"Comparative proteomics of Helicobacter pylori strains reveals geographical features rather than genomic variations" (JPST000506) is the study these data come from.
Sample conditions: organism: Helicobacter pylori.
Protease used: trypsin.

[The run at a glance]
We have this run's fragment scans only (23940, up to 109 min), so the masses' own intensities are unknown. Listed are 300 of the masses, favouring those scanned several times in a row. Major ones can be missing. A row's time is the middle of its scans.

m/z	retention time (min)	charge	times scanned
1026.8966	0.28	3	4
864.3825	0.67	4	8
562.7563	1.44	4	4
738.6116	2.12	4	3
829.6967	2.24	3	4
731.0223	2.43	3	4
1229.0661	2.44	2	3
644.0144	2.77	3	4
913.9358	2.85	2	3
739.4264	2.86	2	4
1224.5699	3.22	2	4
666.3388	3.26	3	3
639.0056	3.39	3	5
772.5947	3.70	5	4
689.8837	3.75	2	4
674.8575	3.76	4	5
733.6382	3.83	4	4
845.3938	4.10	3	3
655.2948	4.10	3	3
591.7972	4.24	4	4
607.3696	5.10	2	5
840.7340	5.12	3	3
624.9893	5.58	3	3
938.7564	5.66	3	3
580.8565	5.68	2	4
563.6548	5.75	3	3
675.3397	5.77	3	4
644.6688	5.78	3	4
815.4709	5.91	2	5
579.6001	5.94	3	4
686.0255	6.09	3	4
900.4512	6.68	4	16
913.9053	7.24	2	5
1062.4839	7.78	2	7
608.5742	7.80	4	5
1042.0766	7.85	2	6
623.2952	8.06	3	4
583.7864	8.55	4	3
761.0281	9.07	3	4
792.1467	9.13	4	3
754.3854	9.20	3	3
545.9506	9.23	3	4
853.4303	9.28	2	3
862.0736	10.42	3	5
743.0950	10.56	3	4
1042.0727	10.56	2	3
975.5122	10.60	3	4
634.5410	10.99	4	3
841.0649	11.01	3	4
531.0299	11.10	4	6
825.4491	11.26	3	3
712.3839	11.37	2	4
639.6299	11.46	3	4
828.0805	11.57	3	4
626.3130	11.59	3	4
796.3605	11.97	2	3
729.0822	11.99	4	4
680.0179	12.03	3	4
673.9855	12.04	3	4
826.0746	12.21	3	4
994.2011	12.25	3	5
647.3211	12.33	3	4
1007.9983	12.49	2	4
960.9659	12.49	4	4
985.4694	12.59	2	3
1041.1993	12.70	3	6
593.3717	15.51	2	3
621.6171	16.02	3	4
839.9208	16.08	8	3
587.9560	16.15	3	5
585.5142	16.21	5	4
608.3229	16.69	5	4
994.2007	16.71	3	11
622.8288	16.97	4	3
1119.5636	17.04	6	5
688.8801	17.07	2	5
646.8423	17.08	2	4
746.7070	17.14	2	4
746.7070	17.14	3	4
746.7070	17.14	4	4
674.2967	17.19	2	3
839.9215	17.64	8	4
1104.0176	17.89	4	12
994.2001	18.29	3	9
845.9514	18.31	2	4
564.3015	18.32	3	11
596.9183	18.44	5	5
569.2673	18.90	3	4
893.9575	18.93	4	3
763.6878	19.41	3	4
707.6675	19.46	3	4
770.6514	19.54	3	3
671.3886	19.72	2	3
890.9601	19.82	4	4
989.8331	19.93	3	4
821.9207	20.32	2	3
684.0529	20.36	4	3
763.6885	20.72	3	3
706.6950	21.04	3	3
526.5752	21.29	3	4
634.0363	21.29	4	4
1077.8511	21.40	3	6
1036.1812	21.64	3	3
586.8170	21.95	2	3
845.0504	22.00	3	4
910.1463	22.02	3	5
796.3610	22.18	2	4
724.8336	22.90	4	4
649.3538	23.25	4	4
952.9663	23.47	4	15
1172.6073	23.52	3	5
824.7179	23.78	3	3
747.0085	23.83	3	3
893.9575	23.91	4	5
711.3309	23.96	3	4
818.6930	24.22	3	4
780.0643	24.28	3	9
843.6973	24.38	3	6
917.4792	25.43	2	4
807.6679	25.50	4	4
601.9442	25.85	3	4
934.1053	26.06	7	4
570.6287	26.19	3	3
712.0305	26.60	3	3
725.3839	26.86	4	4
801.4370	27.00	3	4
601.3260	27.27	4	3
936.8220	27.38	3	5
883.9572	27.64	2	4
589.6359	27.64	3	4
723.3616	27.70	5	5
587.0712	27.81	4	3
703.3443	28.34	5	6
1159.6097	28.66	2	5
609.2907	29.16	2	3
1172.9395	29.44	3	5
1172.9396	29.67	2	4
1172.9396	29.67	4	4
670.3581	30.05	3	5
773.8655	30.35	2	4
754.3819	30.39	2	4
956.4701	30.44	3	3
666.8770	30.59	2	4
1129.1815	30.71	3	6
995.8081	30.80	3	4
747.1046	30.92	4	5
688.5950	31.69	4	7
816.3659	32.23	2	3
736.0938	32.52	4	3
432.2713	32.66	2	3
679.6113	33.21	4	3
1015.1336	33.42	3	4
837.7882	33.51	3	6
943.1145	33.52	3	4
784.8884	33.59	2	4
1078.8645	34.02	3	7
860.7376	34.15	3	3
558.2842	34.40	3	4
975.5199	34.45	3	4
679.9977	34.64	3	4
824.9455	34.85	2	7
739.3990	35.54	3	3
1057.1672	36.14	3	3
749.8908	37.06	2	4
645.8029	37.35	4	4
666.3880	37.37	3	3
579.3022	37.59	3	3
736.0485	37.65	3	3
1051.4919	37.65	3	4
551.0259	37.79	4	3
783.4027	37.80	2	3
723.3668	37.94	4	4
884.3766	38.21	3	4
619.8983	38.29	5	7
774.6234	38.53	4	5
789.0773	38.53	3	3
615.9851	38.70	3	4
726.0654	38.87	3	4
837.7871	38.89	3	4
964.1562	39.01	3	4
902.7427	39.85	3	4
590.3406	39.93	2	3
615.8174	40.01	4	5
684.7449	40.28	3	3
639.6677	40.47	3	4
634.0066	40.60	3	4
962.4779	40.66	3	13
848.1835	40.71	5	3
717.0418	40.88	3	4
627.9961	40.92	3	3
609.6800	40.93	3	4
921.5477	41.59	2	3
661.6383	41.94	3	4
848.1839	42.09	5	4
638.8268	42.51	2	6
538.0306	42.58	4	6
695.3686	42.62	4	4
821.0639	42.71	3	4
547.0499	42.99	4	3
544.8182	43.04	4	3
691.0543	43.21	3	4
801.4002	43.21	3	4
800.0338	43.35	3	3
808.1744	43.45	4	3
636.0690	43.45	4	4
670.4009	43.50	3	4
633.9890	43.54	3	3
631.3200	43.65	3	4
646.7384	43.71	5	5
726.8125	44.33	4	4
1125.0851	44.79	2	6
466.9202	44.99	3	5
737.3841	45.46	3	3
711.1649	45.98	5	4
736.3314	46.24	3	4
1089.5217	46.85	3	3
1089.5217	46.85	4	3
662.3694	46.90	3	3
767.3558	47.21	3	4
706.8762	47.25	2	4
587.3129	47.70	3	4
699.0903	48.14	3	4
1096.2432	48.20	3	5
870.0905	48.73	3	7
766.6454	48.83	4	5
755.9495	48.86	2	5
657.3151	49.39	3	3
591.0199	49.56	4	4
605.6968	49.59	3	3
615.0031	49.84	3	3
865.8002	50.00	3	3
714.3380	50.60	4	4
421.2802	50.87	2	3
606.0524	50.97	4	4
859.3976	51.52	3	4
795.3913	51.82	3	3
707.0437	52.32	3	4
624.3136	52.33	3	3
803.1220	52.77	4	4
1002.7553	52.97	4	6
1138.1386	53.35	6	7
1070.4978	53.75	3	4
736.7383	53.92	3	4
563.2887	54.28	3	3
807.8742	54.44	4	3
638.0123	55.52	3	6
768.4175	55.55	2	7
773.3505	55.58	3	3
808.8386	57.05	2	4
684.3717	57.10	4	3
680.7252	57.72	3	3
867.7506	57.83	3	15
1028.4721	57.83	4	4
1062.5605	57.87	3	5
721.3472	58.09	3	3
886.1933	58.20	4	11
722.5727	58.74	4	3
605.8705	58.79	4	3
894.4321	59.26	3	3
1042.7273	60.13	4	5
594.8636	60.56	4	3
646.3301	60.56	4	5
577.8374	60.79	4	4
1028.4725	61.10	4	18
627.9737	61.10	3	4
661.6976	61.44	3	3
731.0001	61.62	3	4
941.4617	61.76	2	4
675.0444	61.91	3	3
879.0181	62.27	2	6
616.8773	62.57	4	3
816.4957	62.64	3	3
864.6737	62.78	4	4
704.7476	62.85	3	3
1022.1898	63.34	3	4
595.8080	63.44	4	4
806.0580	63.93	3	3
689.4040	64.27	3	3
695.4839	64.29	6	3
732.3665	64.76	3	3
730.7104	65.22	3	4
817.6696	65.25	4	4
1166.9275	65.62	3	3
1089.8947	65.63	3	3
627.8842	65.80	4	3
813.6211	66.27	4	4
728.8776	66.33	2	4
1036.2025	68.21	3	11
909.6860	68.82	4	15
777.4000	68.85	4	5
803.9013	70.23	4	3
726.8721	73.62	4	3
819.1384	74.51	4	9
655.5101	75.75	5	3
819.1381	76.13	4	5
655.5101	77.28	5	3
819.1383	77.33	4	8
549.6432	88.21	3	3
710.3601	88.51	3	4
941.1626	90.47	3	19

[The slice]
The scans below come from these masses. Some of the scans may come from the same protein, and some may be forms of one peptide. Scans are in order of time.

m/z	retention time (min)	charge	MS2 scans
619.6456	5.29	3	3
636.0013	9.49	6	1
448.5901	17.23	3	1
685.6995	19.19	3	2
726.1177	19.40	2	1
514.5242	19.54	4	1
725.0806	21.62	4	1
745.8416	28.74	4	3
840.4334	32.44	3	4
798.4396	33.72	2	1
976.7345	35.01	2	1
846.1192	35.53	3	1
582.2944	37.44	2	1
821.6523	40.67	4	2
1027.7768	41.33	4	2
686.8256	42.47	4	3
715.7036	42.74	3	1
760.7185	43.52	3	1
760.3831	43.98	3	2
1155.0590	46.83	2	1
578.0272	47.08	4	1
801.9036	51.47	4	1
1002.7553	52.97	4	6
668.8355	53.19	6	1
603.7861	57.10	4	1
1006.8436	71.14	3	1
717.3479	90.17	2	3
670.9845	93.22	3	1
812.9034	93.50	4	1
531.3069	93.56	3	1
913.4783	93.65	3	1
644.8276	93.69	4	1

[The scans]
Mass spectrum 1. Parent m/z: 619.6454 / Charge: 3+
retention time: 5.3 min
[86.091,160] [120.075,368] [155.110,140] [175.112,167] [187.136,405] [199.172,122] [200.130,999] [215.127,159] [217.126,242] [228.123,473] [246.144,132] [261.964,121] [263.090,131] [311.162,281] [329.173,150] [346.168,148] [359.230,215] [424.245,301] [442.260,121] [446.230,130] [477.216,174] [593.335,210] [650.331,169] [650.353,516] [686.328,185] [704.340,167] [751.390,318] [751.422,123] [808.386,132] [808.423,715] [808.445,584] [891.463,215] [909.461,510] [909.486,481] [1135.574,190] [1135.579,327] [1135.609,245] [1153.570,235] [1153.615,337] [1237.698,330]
Top hit: NITIFDPFTGTGSFIAR [highly likely, 90%]
Fragment ions: b3 329.173; b4-H2O 424.245; b4 442.260; y9-H2O^2 446.230; y5 593.335; y6 650.353; y7 751.422; y8 808.423; y9-H2O 891.463; y9 909.486; y11-H2O 1135.579; y11 1153.615

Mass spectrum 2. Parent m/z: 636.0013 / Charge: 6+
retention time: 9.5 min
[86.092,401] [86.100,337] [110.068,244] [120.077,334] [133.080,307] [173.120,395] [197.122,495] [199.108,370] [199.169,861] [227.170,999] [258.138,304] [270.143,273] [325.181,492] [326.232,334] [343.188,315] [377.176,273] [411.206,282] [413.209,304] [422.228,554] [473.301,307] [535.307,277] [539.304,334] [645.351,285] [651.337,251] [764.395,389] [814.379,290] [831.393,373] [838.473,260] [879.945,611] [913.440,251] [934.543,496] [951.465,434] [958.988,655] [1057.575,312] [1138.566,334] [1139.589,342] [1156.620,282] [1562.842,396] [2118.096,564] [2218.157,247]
Top hit: LIVFLNENNVPVQLTSISAPEH(cam)KFEGLTQIFQK [less likely, 20%]; LIVFLNENNVPVQLTSISAPEHKFE(cam)GLTQIFQK [less likely, 5%]; LIVFLNENNVPVQLTSISAPE(cam)HKFEGLTQIFQK [less likely, 5%]; LIVFLNENNVPVQLTSISAPEHK(cam)FEGLTQIFQK [less likely, 5%]
Fragment ions under the best match: y14^2 879.945; y8 934.543; y16^2 958.988; b9 1057.575; b10-NH3 1139.589; b10 1156.620; y19 2218.157

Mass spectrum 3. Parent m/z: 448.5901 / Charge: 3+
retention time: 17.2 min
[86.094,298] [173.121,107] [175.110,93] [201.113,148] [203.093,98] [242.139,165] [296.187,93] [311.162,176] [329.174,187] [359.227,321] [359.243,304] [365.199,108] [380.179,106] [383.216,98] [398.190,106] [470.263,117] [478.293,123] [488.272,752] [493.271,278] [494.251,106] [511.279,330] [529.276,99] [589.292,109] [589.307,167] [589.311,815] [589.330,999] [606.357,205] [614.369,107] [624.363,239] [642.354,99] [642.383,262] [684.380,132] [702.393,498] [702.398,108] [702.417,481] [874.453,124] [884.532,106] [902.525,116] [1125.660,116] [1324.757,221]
Top hit: LSIQSILTEALR [highly likely, 90%]
Fragment ions: imm(L/I) 86.094; y3 359.243; y4-H2O 470.263; b5-H2O 511.279; y5 589.330; b6-H2O 624.363; b6 642.383; y6 702.417; y8-H2O 884.532; y8 902.525; y10-H2O 1125.660

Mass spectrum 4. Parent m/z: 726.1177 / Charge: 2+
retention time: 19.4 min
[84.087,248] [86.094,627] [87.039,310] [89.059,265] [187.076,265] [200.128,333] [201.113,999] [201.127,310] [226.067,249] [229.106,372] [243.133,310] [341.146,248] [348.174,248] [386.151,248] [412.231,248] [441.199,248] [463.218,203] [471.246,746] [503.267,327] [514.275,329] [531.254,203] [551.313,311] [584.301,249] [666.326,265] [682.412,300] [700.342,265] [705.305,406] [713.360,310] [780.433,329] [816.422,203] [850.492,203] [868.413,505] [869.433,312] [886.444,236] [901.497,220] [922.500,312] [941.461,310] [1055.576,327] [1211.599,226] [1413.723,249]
Top hit: not identified

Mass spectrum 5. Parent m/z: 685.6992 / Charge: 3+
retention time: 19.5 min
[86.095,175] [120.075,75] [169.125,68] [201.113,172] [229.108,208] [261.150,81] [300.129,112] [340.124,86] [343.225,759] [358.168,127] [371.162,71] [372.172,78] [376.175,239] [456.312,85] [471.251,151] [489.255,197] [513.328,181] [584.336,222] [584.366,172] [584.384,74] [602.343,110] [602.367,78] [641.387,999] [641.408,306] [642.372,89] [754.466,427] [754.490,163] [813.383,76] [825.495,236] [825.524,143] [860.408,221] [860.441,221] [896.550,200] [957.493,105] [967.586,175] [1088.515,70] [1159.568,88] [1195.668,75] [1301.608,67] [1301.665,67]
Top hit: EVFLIEEPMAAAIGAGLPVK [almost certain, 99%]
Fragment ions: imm(L/I) 86.095; y4 456.312; b4-H2O 471.251; b5-H2O 584.336; y6 584.384; b5 602.343; y7 641.408; y8 754.490; y9 825.524; b7 860.441; y10 896.550; b8 957.493; y11 967.586; b9 1088.515; b10 1159.568; y13 1195.668; b12 1301.665

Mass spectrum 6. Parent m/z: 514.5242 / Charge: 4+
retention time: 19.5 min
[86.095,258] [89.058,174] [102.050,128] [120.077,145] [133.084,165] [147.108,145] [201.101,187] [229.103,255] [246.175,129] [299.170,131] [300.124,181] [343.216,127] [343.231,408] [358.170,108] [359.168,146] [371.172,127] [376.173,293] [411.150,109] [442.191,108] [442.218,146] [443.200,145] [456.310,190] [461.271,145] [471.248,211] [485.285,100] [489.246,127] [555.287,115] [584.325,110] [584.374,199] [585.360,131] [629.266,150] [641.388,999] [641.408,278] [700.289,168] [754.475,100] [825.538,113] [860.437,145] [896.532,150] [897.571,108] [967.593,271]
The same neutral mass as scan 5, at another charge and at about the same time. Shared peaks include scan 5's b7, y4, y6, y7, y8 and y11.
Top hit: EVFLIEEPMAAAIGAGLPVK [highly likely, 90%]
Fragment ions: imm(L/I) 86.095; internal-IGAG 299.170; y3 343.231; b3-H2O 358.170; internal-PMAA 371.172; y4 456.310; y6 584.374; y7 641.408; y8 754.475; b7 860.437; y11 967.593

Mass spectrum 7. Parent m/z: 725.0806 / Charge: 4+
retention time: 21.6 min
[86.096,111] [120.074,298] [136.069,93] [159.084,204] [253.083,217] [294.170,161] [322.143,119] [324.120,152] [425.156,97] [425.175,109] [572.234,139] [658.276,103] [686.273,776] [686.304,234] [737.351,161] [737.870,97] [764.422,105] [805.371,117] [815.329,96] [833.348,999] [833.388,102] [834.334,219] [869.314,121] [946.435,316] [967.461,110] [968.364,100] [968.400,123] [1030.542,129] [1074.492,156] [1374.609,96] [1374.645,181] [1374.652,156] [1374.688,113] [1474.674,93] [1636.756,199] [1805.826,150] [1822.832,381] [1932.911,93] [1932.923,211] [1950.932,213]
Top hit: DHATFNFLQWYVSEQHEEEVLFK picked at isotope +1 [highly likely, 90%]
Fragment ions: imm(L/I) 86.096; b4 425.175; b5 572.234; b6 686.273; y12^2 737.351; y6 764.422; b13^2 805.371; b7-H2O 815.329; b7 833.348; b8 946.435; y15-NH3^2 967.461; b9 1074.492; y11 1374.652; y13 1636.756; y14-NH3 1805.826; y14 1822.832; y15-H2O 1932.911; y15 1950.932

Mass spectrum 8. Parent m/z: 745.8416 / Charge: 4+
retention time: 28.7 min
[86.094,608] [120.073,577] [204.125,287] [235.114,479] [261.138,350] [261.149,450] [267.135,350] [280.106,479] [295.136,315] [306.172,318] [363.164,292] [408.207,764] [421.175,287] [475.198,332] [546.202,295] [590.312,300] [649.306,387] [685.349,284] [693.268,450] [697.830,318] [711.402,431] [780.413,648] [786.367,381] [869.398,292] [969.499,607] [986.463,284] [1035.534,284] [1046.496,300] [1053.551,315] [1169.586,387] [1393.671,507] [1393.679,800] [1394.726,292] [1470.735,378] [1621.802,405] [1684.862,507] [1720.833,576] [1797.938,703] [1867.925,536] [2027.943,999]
Top hit: DTGGSQFFLC(cam)FVDLPHLDGEH(cam)TVFGK [less likely, 20%]; DTGGSQFFLC(cam)FVDLPHLDGE(cam)HTVFGK [less likely, 5%]; DTGGSQFFLC(cam)FVDLPHLDGEHTVFGK(cam) [less likely, 5%]
Fragment ions under the best match: imm(L/I) 86.094; internal-SQF 363.164; y9 1046.496; y12 1393.679; y14 1621.802; y15 1720.833; y16 1867.925; y17 2027.943

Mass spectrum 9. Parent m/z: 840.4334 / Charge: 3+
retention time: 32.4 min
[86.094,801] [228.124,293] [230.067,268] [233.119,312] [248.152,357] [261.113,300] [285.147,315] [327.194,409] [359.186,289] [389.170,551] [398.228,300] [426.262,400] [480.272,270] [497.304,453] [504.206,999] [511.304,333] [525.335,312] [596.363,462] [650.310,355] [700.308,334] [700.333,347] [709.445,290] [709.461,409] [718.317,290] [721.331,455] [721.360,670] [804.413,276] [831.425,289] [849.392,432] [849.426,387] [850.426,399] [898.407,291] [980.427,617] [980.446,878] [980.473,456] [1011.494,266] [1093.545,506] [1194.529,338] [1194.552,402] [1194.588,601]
Top hit: VVINVALPYQDLTIMQAC(cam)LETK [highly likely, 90%]
Fragment ions: imm(L/I) 86.094; y3-H2O 359.186; internal-PYQD 504.206; b5 525.335; y5 650.310; b7 709.461; y6 721.360; y7 849.426; y7+i 850.426; y8 980.446; y9 1093.545; y10 1194.588

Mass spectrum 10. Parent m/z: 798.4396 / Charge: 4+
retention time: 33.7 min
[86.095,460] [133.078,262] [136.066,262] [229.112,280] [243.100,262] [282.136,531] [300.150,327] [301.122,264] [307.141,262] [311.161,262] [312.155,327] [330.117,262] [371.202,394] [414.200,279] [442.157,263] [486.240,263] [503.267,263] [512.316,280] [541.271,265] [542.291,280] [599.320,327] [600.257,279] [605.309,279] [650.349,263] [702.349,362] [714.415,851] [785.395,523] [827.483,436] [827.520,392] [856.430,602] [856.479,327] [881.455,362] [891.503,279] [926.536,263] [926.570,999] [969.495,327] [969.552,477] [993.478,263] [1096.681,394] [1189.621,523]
Top hit: no peptide assigned

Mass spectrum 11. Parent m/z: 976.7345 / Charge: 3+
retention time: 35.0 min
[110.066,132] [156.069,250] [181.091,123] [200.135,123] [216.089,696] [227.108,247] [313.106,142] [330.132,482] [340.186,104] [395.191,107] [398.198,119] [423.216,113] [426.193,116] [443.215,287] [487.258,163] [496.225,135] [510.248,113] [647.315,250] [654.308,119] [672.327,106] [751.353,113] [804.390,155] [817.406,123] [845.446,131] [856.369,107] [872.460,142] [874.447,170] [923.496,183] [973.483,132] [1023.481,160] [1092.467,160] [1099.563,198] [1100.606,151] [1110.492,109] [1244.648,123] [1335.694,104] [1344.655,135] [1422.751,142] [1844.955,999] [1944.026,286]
Top hit: unassigned

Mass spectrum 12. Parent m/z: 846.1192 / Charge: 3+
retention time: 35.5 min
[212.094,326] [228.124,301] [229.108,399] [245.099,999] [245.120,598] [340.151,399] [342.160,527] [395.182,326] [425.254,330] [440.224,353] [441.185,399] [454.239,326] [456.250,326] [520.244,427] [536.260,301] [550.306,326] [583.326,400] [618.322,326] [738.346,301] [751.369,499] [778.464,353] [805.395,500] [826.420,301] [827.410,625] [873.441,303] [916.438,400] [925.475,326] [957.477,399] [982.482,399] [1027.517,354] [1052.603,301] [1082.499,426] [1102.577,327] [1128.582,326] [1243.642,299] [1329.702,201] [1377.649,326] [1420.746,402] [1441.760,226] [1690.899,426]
Top hit: unassigned

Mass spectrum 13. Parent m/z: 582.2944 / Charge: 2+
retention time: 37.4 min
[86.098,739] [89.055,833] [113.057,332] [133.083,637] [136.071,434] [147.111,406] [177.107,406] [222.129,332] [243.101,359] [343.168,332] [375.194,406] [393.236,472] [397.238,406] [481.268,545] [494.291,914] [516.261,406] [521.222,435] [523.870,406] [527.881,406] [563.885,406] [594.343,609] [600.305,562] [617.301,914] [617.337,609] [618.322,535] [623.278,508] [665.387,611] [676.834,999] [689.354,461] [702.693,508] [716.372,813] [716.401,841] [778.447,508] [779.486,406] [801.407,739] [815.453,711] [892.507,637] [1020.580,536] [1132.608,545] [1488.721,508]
Top hit: no confident match

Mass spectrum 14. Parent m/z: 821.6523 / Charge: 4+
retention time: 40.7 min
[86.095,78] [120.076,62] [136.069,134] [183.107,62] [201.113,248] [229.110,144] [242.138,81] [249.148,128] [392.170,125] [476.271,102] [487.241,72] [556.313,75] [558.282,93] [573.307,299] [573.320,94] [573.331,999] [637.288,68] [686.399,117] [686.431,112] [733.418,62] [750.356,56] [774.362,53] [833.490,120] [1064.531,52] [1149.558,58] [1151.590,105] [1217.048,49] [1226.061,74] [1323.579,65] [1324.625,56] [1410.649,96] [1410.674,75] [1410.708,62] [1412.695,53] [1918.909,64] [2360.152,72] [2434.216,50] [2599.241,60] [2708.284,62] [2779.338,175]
Top hit: EVYIAGILQHIEEAGIHSGDSAC(cam)FIPSTLR [about even, 60%]
Fragment ions: imm(L/I) 86.095; y5-NH3 556.313; b5-H2O 558.282; y5 573.331; y6 686.431; y14^2 774.362; y7 833.490; y10 1151.590; b23^2 1226.061; y13 1410.674; y26 2779.338

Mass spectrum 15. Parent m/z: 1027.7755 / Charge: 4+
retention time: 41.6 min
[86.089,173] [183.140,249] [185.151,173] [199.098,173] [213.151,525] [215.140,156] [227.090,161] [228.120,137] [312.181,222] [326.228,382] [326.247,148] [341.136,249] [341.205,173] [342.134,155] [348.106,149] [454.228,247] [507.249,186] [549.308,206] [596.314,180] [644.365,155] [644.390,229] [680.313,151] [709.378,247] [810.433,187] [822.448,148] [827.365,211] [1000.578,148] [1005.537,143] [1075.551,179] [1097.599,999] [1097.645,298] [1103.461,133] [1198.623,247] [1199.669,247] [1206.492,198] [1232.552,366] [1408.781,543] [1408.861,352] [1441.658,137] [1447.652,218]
Top hit: VILINSNPATVMTDPEFSHQTYIQPITPENIAAIIEK [about even, 60%]
Fragment ions: b3 326.247; internal-PENI 454.228; y10^2 549.308; y6 644.390; y9 1000.578; y10 1097.599; y21-NH3^2 1198.623; y13 1408.781

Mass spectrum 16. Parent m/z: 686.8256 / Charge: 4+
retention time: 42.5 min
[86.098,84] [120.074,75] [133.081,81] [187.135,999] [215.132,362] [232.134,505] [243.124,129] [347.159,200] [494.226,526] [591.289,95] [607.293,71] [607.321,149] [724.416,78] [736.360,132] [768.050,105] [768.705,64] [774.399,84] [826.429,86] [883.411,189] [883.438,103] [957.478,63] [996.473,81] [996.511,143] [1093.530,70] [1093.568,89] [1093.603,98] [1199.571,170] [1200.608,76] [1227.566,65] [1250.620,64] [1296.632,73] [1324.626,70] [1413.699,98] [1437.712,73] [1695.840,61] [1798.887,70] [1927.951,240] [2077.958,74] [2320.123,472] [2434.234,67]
Top hit: M(ox)LEIYSTQAKASM(ox)DLVNQAWEGVK [about even, 45%]
Fragment ions: imm(L/I) 86.098; b10^2 591.289; y18^2 996.511; b17 1927.951

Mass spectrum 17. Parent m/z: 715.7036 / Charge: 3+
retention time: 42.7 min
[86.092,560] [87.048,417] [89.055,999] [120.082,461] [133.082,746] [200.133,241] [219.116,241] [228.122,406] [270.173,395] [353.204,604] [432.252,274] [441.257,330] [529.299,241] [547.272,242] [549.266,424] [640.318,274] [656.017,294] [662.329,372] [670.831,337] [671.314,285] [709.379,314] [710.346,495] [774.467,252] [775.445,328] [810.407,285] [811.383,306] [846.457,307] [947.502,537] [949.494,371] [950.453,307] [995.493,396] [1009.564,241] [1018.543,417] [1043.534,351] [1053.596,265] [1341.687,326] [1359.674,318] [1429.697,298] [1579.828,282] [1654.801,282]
Top hit: NIEEGGSLTIIATALIETGSR [highly likely, 90%]
Fragment ions: y5 549.266; y6 662.329; y8 846.457; y9 947.502; y10 1018.543; b16-NH3 1579.828

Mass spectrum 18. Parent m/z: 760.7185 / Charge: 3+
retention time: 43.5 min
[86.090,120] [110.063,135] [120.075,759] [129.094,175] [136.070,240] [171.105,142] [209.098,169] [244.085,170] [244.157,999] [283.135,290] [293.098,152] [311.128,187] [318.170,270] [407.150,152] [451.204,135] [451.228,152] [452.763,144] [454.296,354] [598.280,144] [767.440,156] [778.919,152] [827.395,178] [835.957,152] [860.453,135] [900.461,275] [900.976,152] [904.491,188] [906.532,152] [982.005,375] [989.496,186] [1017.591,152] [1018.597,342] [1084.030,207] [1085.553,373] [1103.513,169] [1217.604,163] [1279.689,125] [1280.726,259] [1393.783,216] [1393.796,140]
Top hit: LGFYEN(deam)YLDFIHAELPLPK [about even, 60%]
Fragment ions: y8^2 452.763; y4 454.296; y14^2 835.957; y15^2 900.461; y16^2 982.005; y9 1017.591; y18^2 1084.030; y11 1279.689

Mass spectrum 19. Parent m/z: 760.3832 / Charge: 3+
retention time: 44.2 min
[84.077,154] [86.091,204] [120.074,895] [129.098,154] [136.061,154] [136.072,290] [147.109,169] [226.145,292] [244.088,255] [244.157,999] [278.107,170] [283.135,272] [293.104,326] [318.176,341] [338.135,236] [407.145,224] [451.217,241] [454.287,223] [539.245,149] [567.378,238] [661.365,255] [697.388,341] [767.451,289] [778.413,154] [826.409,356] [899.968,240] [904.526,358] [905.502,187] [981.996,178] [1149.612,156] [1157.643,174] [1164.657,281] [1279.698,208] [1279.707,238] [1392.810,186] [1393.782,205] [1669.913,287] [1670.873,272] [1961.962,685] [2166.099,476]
Top hit: LGFYENYLDFIHAELPLPK [almost certain, 99%]
Fragment ions: b3 318.176; internal-YLDF 539.245; y5 567.378; y7 767.451; y15^2 899.968; y8 904.526; y10 1164.657; y11 1279.707; y12 1392.810; y14 1669.913; y16 1961.962; y18 2166.099

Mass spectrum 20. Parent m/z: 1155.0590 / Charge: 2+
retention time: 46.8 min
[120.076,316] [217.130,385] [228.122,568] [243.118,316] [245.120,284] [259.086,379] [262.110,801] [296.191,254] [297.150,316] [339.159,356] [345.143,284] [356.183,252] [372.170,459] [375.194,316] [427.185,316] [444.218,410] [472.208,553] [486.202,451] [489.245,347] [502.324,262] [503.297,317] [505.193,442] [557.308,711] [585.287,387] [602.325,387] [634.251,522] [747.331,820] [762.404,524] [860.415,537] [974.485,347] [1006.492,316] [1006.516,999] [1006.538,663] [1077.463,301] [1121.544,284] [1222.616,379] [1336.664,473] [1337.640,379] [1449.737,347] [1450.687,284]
Top hit: AGVFNIEELNTDPFMEELIK [highly likely, 90%]
Fragment ions: b5 489.245; y4 502.324; b6 602.325; internal-PFMEE 634.251; y6 762.404; b8 860.415; y8 1006.538; y9 1121.544; y10 1222.616; y11 1336.664; y12 1449.737

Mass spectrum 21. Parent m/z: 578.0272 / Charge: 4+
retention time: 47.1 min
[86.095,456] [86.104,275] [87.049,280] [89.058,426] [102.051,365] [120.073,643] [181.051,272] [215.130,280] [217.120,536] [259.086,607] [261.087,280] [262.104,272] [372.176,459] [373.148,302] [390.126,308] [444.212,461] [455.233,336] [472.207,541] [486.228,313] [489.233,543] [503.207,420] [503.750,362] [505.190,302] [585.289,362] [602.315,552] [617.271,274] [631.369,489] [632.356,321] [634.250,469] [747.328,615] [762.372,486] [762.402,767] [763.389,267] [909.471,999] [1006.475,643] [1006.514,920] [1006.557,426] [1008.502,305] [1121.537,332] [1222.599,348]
The same neutral mass as scan 20, at another charge and at about the same time. Recurring here: scan 20's b5, b6, y6, y9 and y10.
Top hit: AGVFNIEELNTDPFMEELIK [highly likely, 90%]
Fragment ions: imm(L/I) 86.095; internal-IEE 372.176; y7^2 455.233; b5-NH3 472.207; b5 489.233; b6-NH3 585.289; b6 602.315; y5 631.369; internal-PFMEE 634.250; internal-PFMEEL 747.328; y6 762.402; y7 909.471; y8 1006.514; y9 1121.537; y10 1222.599

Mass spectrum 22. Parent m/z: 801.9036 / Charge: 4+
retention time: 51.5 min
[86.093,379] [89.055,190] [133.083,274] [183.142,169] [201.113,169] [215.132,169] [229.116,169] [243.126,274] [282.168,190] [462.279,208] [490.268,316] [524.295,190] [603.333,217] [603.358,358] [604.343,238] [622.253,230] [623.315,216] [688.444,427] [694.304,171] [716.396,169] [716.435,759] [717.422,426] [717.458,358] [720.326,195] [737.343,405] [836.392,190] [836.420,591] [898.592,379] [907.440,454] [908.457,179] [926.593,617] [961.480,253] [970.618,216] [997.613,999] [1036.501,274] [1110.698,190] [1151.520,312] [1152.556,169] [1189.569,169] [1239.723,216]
Top hit: RGYIILPIALEESEIENLDEAVNNTNFK [highly likely, 90%]
Fragment ions: imm(L/I) 86.093; internal-LD 229.116; a4 462.279; b4 490.268; b5 603.358; y5 623.315; a6 688.444; b6 716.435; y6-NH3 720.326; y6 737.343; y7 836.420; y8 907.440; b8 926.593; b9 997.613; y9 1036.501; b10 1110.698; y10 1151.520; b11 1239.723

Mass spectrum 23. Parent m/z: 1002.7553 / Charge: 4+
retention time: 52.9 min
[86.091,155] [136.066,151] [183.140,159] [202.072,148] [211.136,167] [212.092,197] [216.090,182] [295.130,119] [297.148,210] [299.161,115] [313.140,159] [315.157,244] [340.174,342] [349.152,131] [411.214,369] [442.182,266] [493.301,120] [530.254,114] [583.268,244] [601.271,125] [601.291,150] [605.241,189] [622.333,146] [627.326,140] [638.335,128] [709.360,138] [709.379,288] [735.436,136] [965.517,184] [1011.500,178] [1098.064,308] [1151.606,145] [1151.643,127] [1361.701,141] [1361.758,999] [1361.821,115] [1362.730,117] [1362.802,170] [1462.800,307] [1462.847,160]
Top hit: no reliable match

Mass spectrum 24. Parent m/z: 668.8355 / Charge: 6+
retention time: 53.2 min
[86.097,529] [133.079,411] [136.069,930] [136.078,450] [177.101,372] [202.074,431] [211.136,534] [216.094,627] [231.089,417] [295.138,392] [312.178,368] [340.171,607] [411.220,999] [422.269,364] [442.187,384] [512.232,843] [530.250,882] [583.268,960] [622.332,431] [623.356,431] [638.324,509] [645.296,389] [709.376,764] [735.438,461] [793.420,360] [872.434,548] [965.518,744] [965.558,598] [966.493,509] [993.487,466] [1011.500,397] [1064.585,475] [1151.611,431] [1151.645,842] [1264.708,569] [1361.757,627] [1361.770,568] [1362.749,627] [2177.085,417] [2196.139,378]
Top hit: not identified

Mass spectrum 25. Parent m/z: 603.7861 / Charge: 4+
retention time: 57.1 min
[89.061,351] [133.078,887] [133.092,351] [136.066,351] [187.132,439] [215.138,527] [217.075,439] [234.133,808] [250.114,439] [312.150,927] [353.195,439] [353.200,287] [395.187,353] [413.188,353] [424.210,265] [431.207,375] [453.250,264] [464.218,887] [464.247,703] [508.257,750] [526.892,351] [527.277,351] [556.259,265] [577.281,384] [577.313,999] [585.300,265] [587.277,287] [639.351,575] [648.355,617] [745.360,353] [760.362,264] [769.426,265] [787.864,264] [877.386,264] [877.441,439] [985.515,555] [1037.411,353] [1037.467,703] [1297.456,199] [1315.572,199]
Top hit: DTITLLEQAINYC(cam)DNAITESK [about even, 45%]; DTLTLLEQAINYC(cam)DNAITESK [about even, 45%]
Fragment ions under the best match: b3-H2O 312.150; b4 431.207; y5 577.313; y6 648.355; y7-NH3 745.360; y8 877.441; b9 985.515; y9 1037.467

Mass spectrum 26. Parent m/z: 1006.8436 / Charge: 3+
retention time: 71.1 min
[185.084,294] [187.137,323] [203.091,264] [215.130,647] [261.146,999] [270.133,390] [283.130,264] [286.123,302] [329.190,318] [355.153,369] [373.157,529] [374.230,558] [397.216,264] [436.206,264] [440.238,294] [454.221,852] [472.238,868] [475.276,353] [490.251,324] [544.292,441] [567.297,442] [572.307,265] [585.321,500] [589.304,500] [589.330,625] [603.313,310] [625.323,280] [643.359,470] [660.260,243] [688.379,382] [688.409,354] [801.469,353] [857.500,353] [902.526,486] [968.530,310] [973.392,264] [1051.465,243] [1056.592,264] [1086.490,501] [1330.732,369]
Top hit: unassigned

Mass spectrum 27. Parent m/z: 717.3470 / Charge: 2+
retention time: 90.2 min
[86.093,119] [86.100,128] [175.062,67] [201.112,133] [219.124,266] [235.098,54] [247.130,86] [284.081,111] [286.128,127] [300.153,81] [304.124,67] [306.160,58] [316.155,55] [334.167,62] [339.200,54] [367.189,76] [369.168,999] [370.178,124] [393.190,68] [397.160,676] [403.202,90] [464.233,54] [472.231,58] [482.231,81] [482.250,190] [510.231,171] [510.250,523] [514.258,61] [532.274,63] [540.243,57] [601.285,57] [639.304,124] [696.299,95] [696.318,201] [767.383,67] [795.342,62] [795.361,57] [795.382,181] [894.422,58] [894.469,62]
Top hit: (pyro)-QGDIIEGVVFSSSL [highly likely, 90%]
Fragment ions: internal-IEG 300.153; y3 306.160; b5 510.250; b6 639.304; b7 696.318; b8 795.382; b9 894.469

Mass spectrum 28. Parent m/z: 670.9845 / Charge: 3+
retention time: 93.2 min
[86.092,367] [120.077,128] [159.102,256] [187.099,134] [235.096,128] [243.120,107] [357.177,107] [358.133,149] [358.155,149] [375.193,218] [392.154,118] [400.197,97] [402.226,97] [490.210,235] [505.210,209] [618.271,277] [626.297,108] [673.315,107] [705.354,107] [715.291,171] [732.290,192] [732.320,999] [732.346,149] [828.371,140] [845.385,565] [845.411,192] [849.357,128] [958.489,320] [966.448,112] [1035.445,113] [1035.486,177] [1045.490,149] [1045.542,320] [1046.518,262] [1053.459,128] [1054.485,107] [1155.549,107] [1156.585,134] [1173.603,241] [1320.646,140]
Top hit: SVLEDFFQSLINQDEAR [highly likely, 90%]
Fragment ions: imm(F) 120.077; internal-NQD 358.133; y6-NH3^2 358.155; y3 375.193; y5 618.271; b6-H2O 673.315; y6-NH3 715.291; y6 732.320; y7-NH3 828.371; y7 845.411; y8 958.489; b8 966.448; b9-H2O 1035.486; y9 1045.542; y10-H2O 1155.549; y10 1173.603; y11 1320.646

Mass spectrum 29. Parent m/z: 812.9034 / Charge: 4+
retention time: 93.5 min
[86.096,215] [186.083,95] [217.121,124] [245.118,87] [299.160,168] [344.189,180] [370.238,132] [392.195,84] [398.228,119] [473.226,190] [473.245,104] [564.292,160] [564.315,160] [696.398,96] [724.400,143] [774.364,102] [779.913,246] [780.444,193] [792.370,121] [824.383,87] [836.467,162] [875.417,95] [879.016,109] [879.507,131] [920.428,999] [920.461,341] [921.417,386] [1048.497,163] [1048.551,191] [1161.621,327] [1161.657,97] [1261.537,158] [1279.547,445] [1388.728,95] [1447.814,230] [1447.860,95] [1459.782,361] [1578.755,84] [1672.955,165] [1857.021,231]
Top hit: FPFVETAENEDLNAIVANILKPSGDFEIR [highly likely, 90%]
Fragment ions: imm(L/I) 86.096; b3 392.195; y4 564.315; y15^2 836.467; y8 920.461; y9 1048.551; y10 1161.621; b11-H2O 1261.537; b11 1279.547; y12 1388.728; y13 1459.782; y17 1857.021

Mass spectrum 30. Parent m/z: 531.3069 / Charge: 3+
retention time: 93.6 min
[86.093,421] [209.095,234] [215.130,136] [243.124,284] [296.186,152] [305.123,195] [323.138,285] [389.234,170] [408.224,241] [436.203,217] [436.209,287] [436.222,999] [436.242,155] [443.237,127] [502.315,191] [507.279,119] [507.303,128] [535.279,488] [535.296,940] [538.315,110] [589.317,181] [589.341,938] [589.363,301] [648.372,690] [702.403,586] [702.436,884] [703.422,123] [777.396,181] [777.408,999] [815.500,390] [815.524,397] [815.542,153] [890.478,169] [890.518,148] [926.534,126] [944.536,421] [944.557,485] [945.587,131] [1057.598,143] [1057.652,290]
Top hit: HANIVIEIISLLEK [almost certain, 99%]
Fragment ions: imm(L/I) 86.093; y3 389.234; b4 436.222; y4 502.315; a5 507.303; b5 535.296; y5 589.363; b6 648.372; y6 702.436; b7 777.408; y7 815.524; b8 890.518; y8-H2O 926.534; y8 944.557; y9 1057.652

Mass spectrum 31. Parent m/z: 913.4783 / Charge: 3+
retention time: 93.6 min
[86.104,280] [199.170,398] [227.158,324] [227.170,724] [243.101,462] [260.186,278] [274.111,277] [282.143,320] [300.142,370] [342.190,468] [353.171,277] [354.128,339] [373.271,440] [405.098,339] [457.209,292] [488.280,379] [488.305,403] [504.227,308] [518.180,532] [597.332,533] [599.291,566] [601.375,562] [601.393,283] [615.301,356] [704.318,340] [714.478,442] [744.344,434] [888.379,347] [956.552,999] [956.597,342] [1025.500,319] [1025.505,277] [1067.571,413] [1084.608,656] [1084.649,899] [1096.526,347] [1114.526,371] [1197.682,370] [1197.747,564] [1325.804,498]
Top hit: LLIC(cam)DEPTTALDAQIQNQILDLLK [highly likely, 90%]
Fragment ions: y4 488.305; y5 601.393; y6 714.478; b9-H2O 1025.500; y9 1084.649; b10-H2O 1096.526; b10 1114.526; y11 1325.804

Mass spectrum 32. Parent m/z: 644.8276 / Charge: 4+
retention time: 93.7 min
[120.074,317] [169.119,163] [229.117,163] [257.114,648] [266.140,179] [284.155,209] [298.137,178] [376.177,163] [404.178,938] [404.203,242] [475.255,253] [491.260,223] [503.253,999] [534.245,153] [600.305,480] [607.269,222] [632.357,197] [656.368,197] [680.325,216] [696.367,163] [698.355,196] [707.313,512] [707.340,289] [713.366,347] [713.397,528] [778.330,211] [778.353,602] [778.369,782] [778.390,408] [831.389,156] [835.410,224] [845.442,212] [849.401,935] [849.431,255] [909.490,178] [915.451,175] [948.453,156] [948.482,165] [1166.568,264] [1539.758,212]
Top hit: (cam)-AQFVPLPVSVSVEFAVAATDC(cam)IAK [about even, 40%]
Fragment ions: y4 491.260; b4 503.253; b5 600.305; b6-NH3 696.367; y6 707.340; b6 713.397; y7 778.369; y8-H2O 831.389; y8 849.401; y9 948.482; y11 1166.568

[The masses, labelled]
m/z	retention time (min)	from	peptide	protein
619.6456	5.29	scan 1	NITIFDPFTGTGSFIAR	Type III restriction enzyme, res subunit (A0AAD1G3Z5)
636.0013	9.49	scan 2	LIVFLNENNVPVQLTSISAPEH(cam)KFEGLTQIFQK (only a guess)	ftnA, if the peptide is right
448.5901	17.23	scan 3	LSIQSILTEALR	ABC transporter ATP-binding protein (A0AAE7ANM6)
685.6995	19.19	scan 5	EVFLIEEPMAAAIGAGLPVK	mreB
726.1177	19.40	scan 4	unknown	-
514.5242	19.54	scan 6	EVFLIEEPMAAAIGAGLPVK	mreB
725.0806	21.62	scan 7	DHATFNFLQWYVSEQHEEEVLFK picked at isotope +1	ftnA
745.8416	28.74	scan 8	DTGGSQFFLC(cam)FVDLPHLDGEH(cam)TVFGK (only a guess)	Peptidyl-prolyl cis-trans isomerase (A0A221J901), if the peptide is right
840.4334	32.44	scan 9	VVINVALPYQDLTIMQAC(cam)LETK	Saccharopine dehydrogenase family protein (A0AAE7PD45)
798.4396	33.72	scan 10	unknown	-
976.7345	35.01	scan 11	unknown	-
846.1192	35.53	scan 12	unknown	-
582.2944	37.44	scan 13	unknown	-
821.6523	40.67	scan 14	EVYIAGILQHIEEAGIHSGDSAC(cam)FIPSTLR (uncertain)	a variant or close relative of carB, if the peptide is right
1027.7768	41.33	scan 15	VILINSNPATVMTDPEFSHQTYIQPITPENIAAIIEK (uncertain)	a variant or close relative of carB, if the peptide is right
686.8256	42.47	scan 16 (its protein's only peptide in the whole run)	M(ox)LEIYSTQAKASM(ox)DLVNQAWEGVK (only a guess)	5-amino-6-(5-phosphoribosylamino)uracil reductase (A0AB73QR74), if the peptide is right (rests on one peptide)
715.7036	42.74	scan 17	NIEEGGSLTIIATALIETGSR	rho
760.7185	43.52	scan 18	LGFYEN(deam)YLDFIHAELPLPK (uncertain)	Response regulator (A0AB37V143), if the peptide is right
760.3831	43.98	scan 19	LGFYENYLDFIHAELPLPK	Response regulator (A0AB37V143)
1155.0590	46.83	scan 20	AGVFNIEELNTDPFMEELIK	a variant or close relative of Saccharopine dehydrogenase family protein (A0AAE7PD45)
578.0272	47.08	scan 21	AGVFNIEELNTDPFMEELIK	a variant or close relative of Saccharopine dehydrogenase family protein (A0AAE7PD45)
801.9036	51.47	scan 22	RGYIILPIALEESEIENLDEAVNNTNFK	Type III restriction enzyme, res subunit (A0AAD1G3Z5)
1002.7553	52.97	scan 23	unknown	-
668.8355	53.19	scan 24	unknown	-
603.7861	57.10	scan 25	DTITLLEQAINYC(cam)DNAITESK (I or L uncertain)	dnaX
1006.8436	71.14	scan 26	unknown	-
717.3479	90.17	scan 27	(pyro)-QGDIIEGVVFSSSL	a variant or close relative of Peptidyl-prolyl cis-trans isomerase (A0A221J901)
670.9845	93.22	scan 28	SVLEDFFQSLINQDEAR	dnaX
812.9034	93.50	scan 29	FPFVETAENEDLNAIVANILKPSGDFEIR	secF
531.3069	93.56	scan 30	HANIVIEIISLLEK	a variant or close relative of fbp
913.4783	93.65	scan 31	LLIC(cam)DEPTTALDAQIQNQILDLLK	ABC transporter ATP-binding protein (A0AAE7ANM6)
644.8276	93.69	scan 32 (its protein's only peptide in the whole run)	(cam)-AQFVPLPVSVSVEFAVAATDC(cam)IAK (only a guess)	AHSG of Bos taurus, a contaminant, if the peptide is right (rests on one peptide)

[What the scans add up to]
- Scans 1 and 22: 2 peptides of Type III restriction enzyme, res subunit (HPATCC43504_00864, A0AAD1G3Z5). These scans cover residues 618-645 and 889-905 of its 1484 residues.
- Scans 3 and 31: 2 peptides of ABC transporter ATP-binding protein (HK440_02120, A0AAE7ANM6). These scans cover residues 166-189 and 365-376 of its 516 residues.
- Scans 9, 20 and 21: 2 peptides of Saccharopine dehydrogenase family protein (HG562_07480, A0AAE7PD45) or of its close relatives.
- Scans 25 and 28: 2 peptides of DNA polymerase III subunit gamma/tau (dnaX, O25419). These scans cover residues 214-234 and 245-261 of its 578 residues.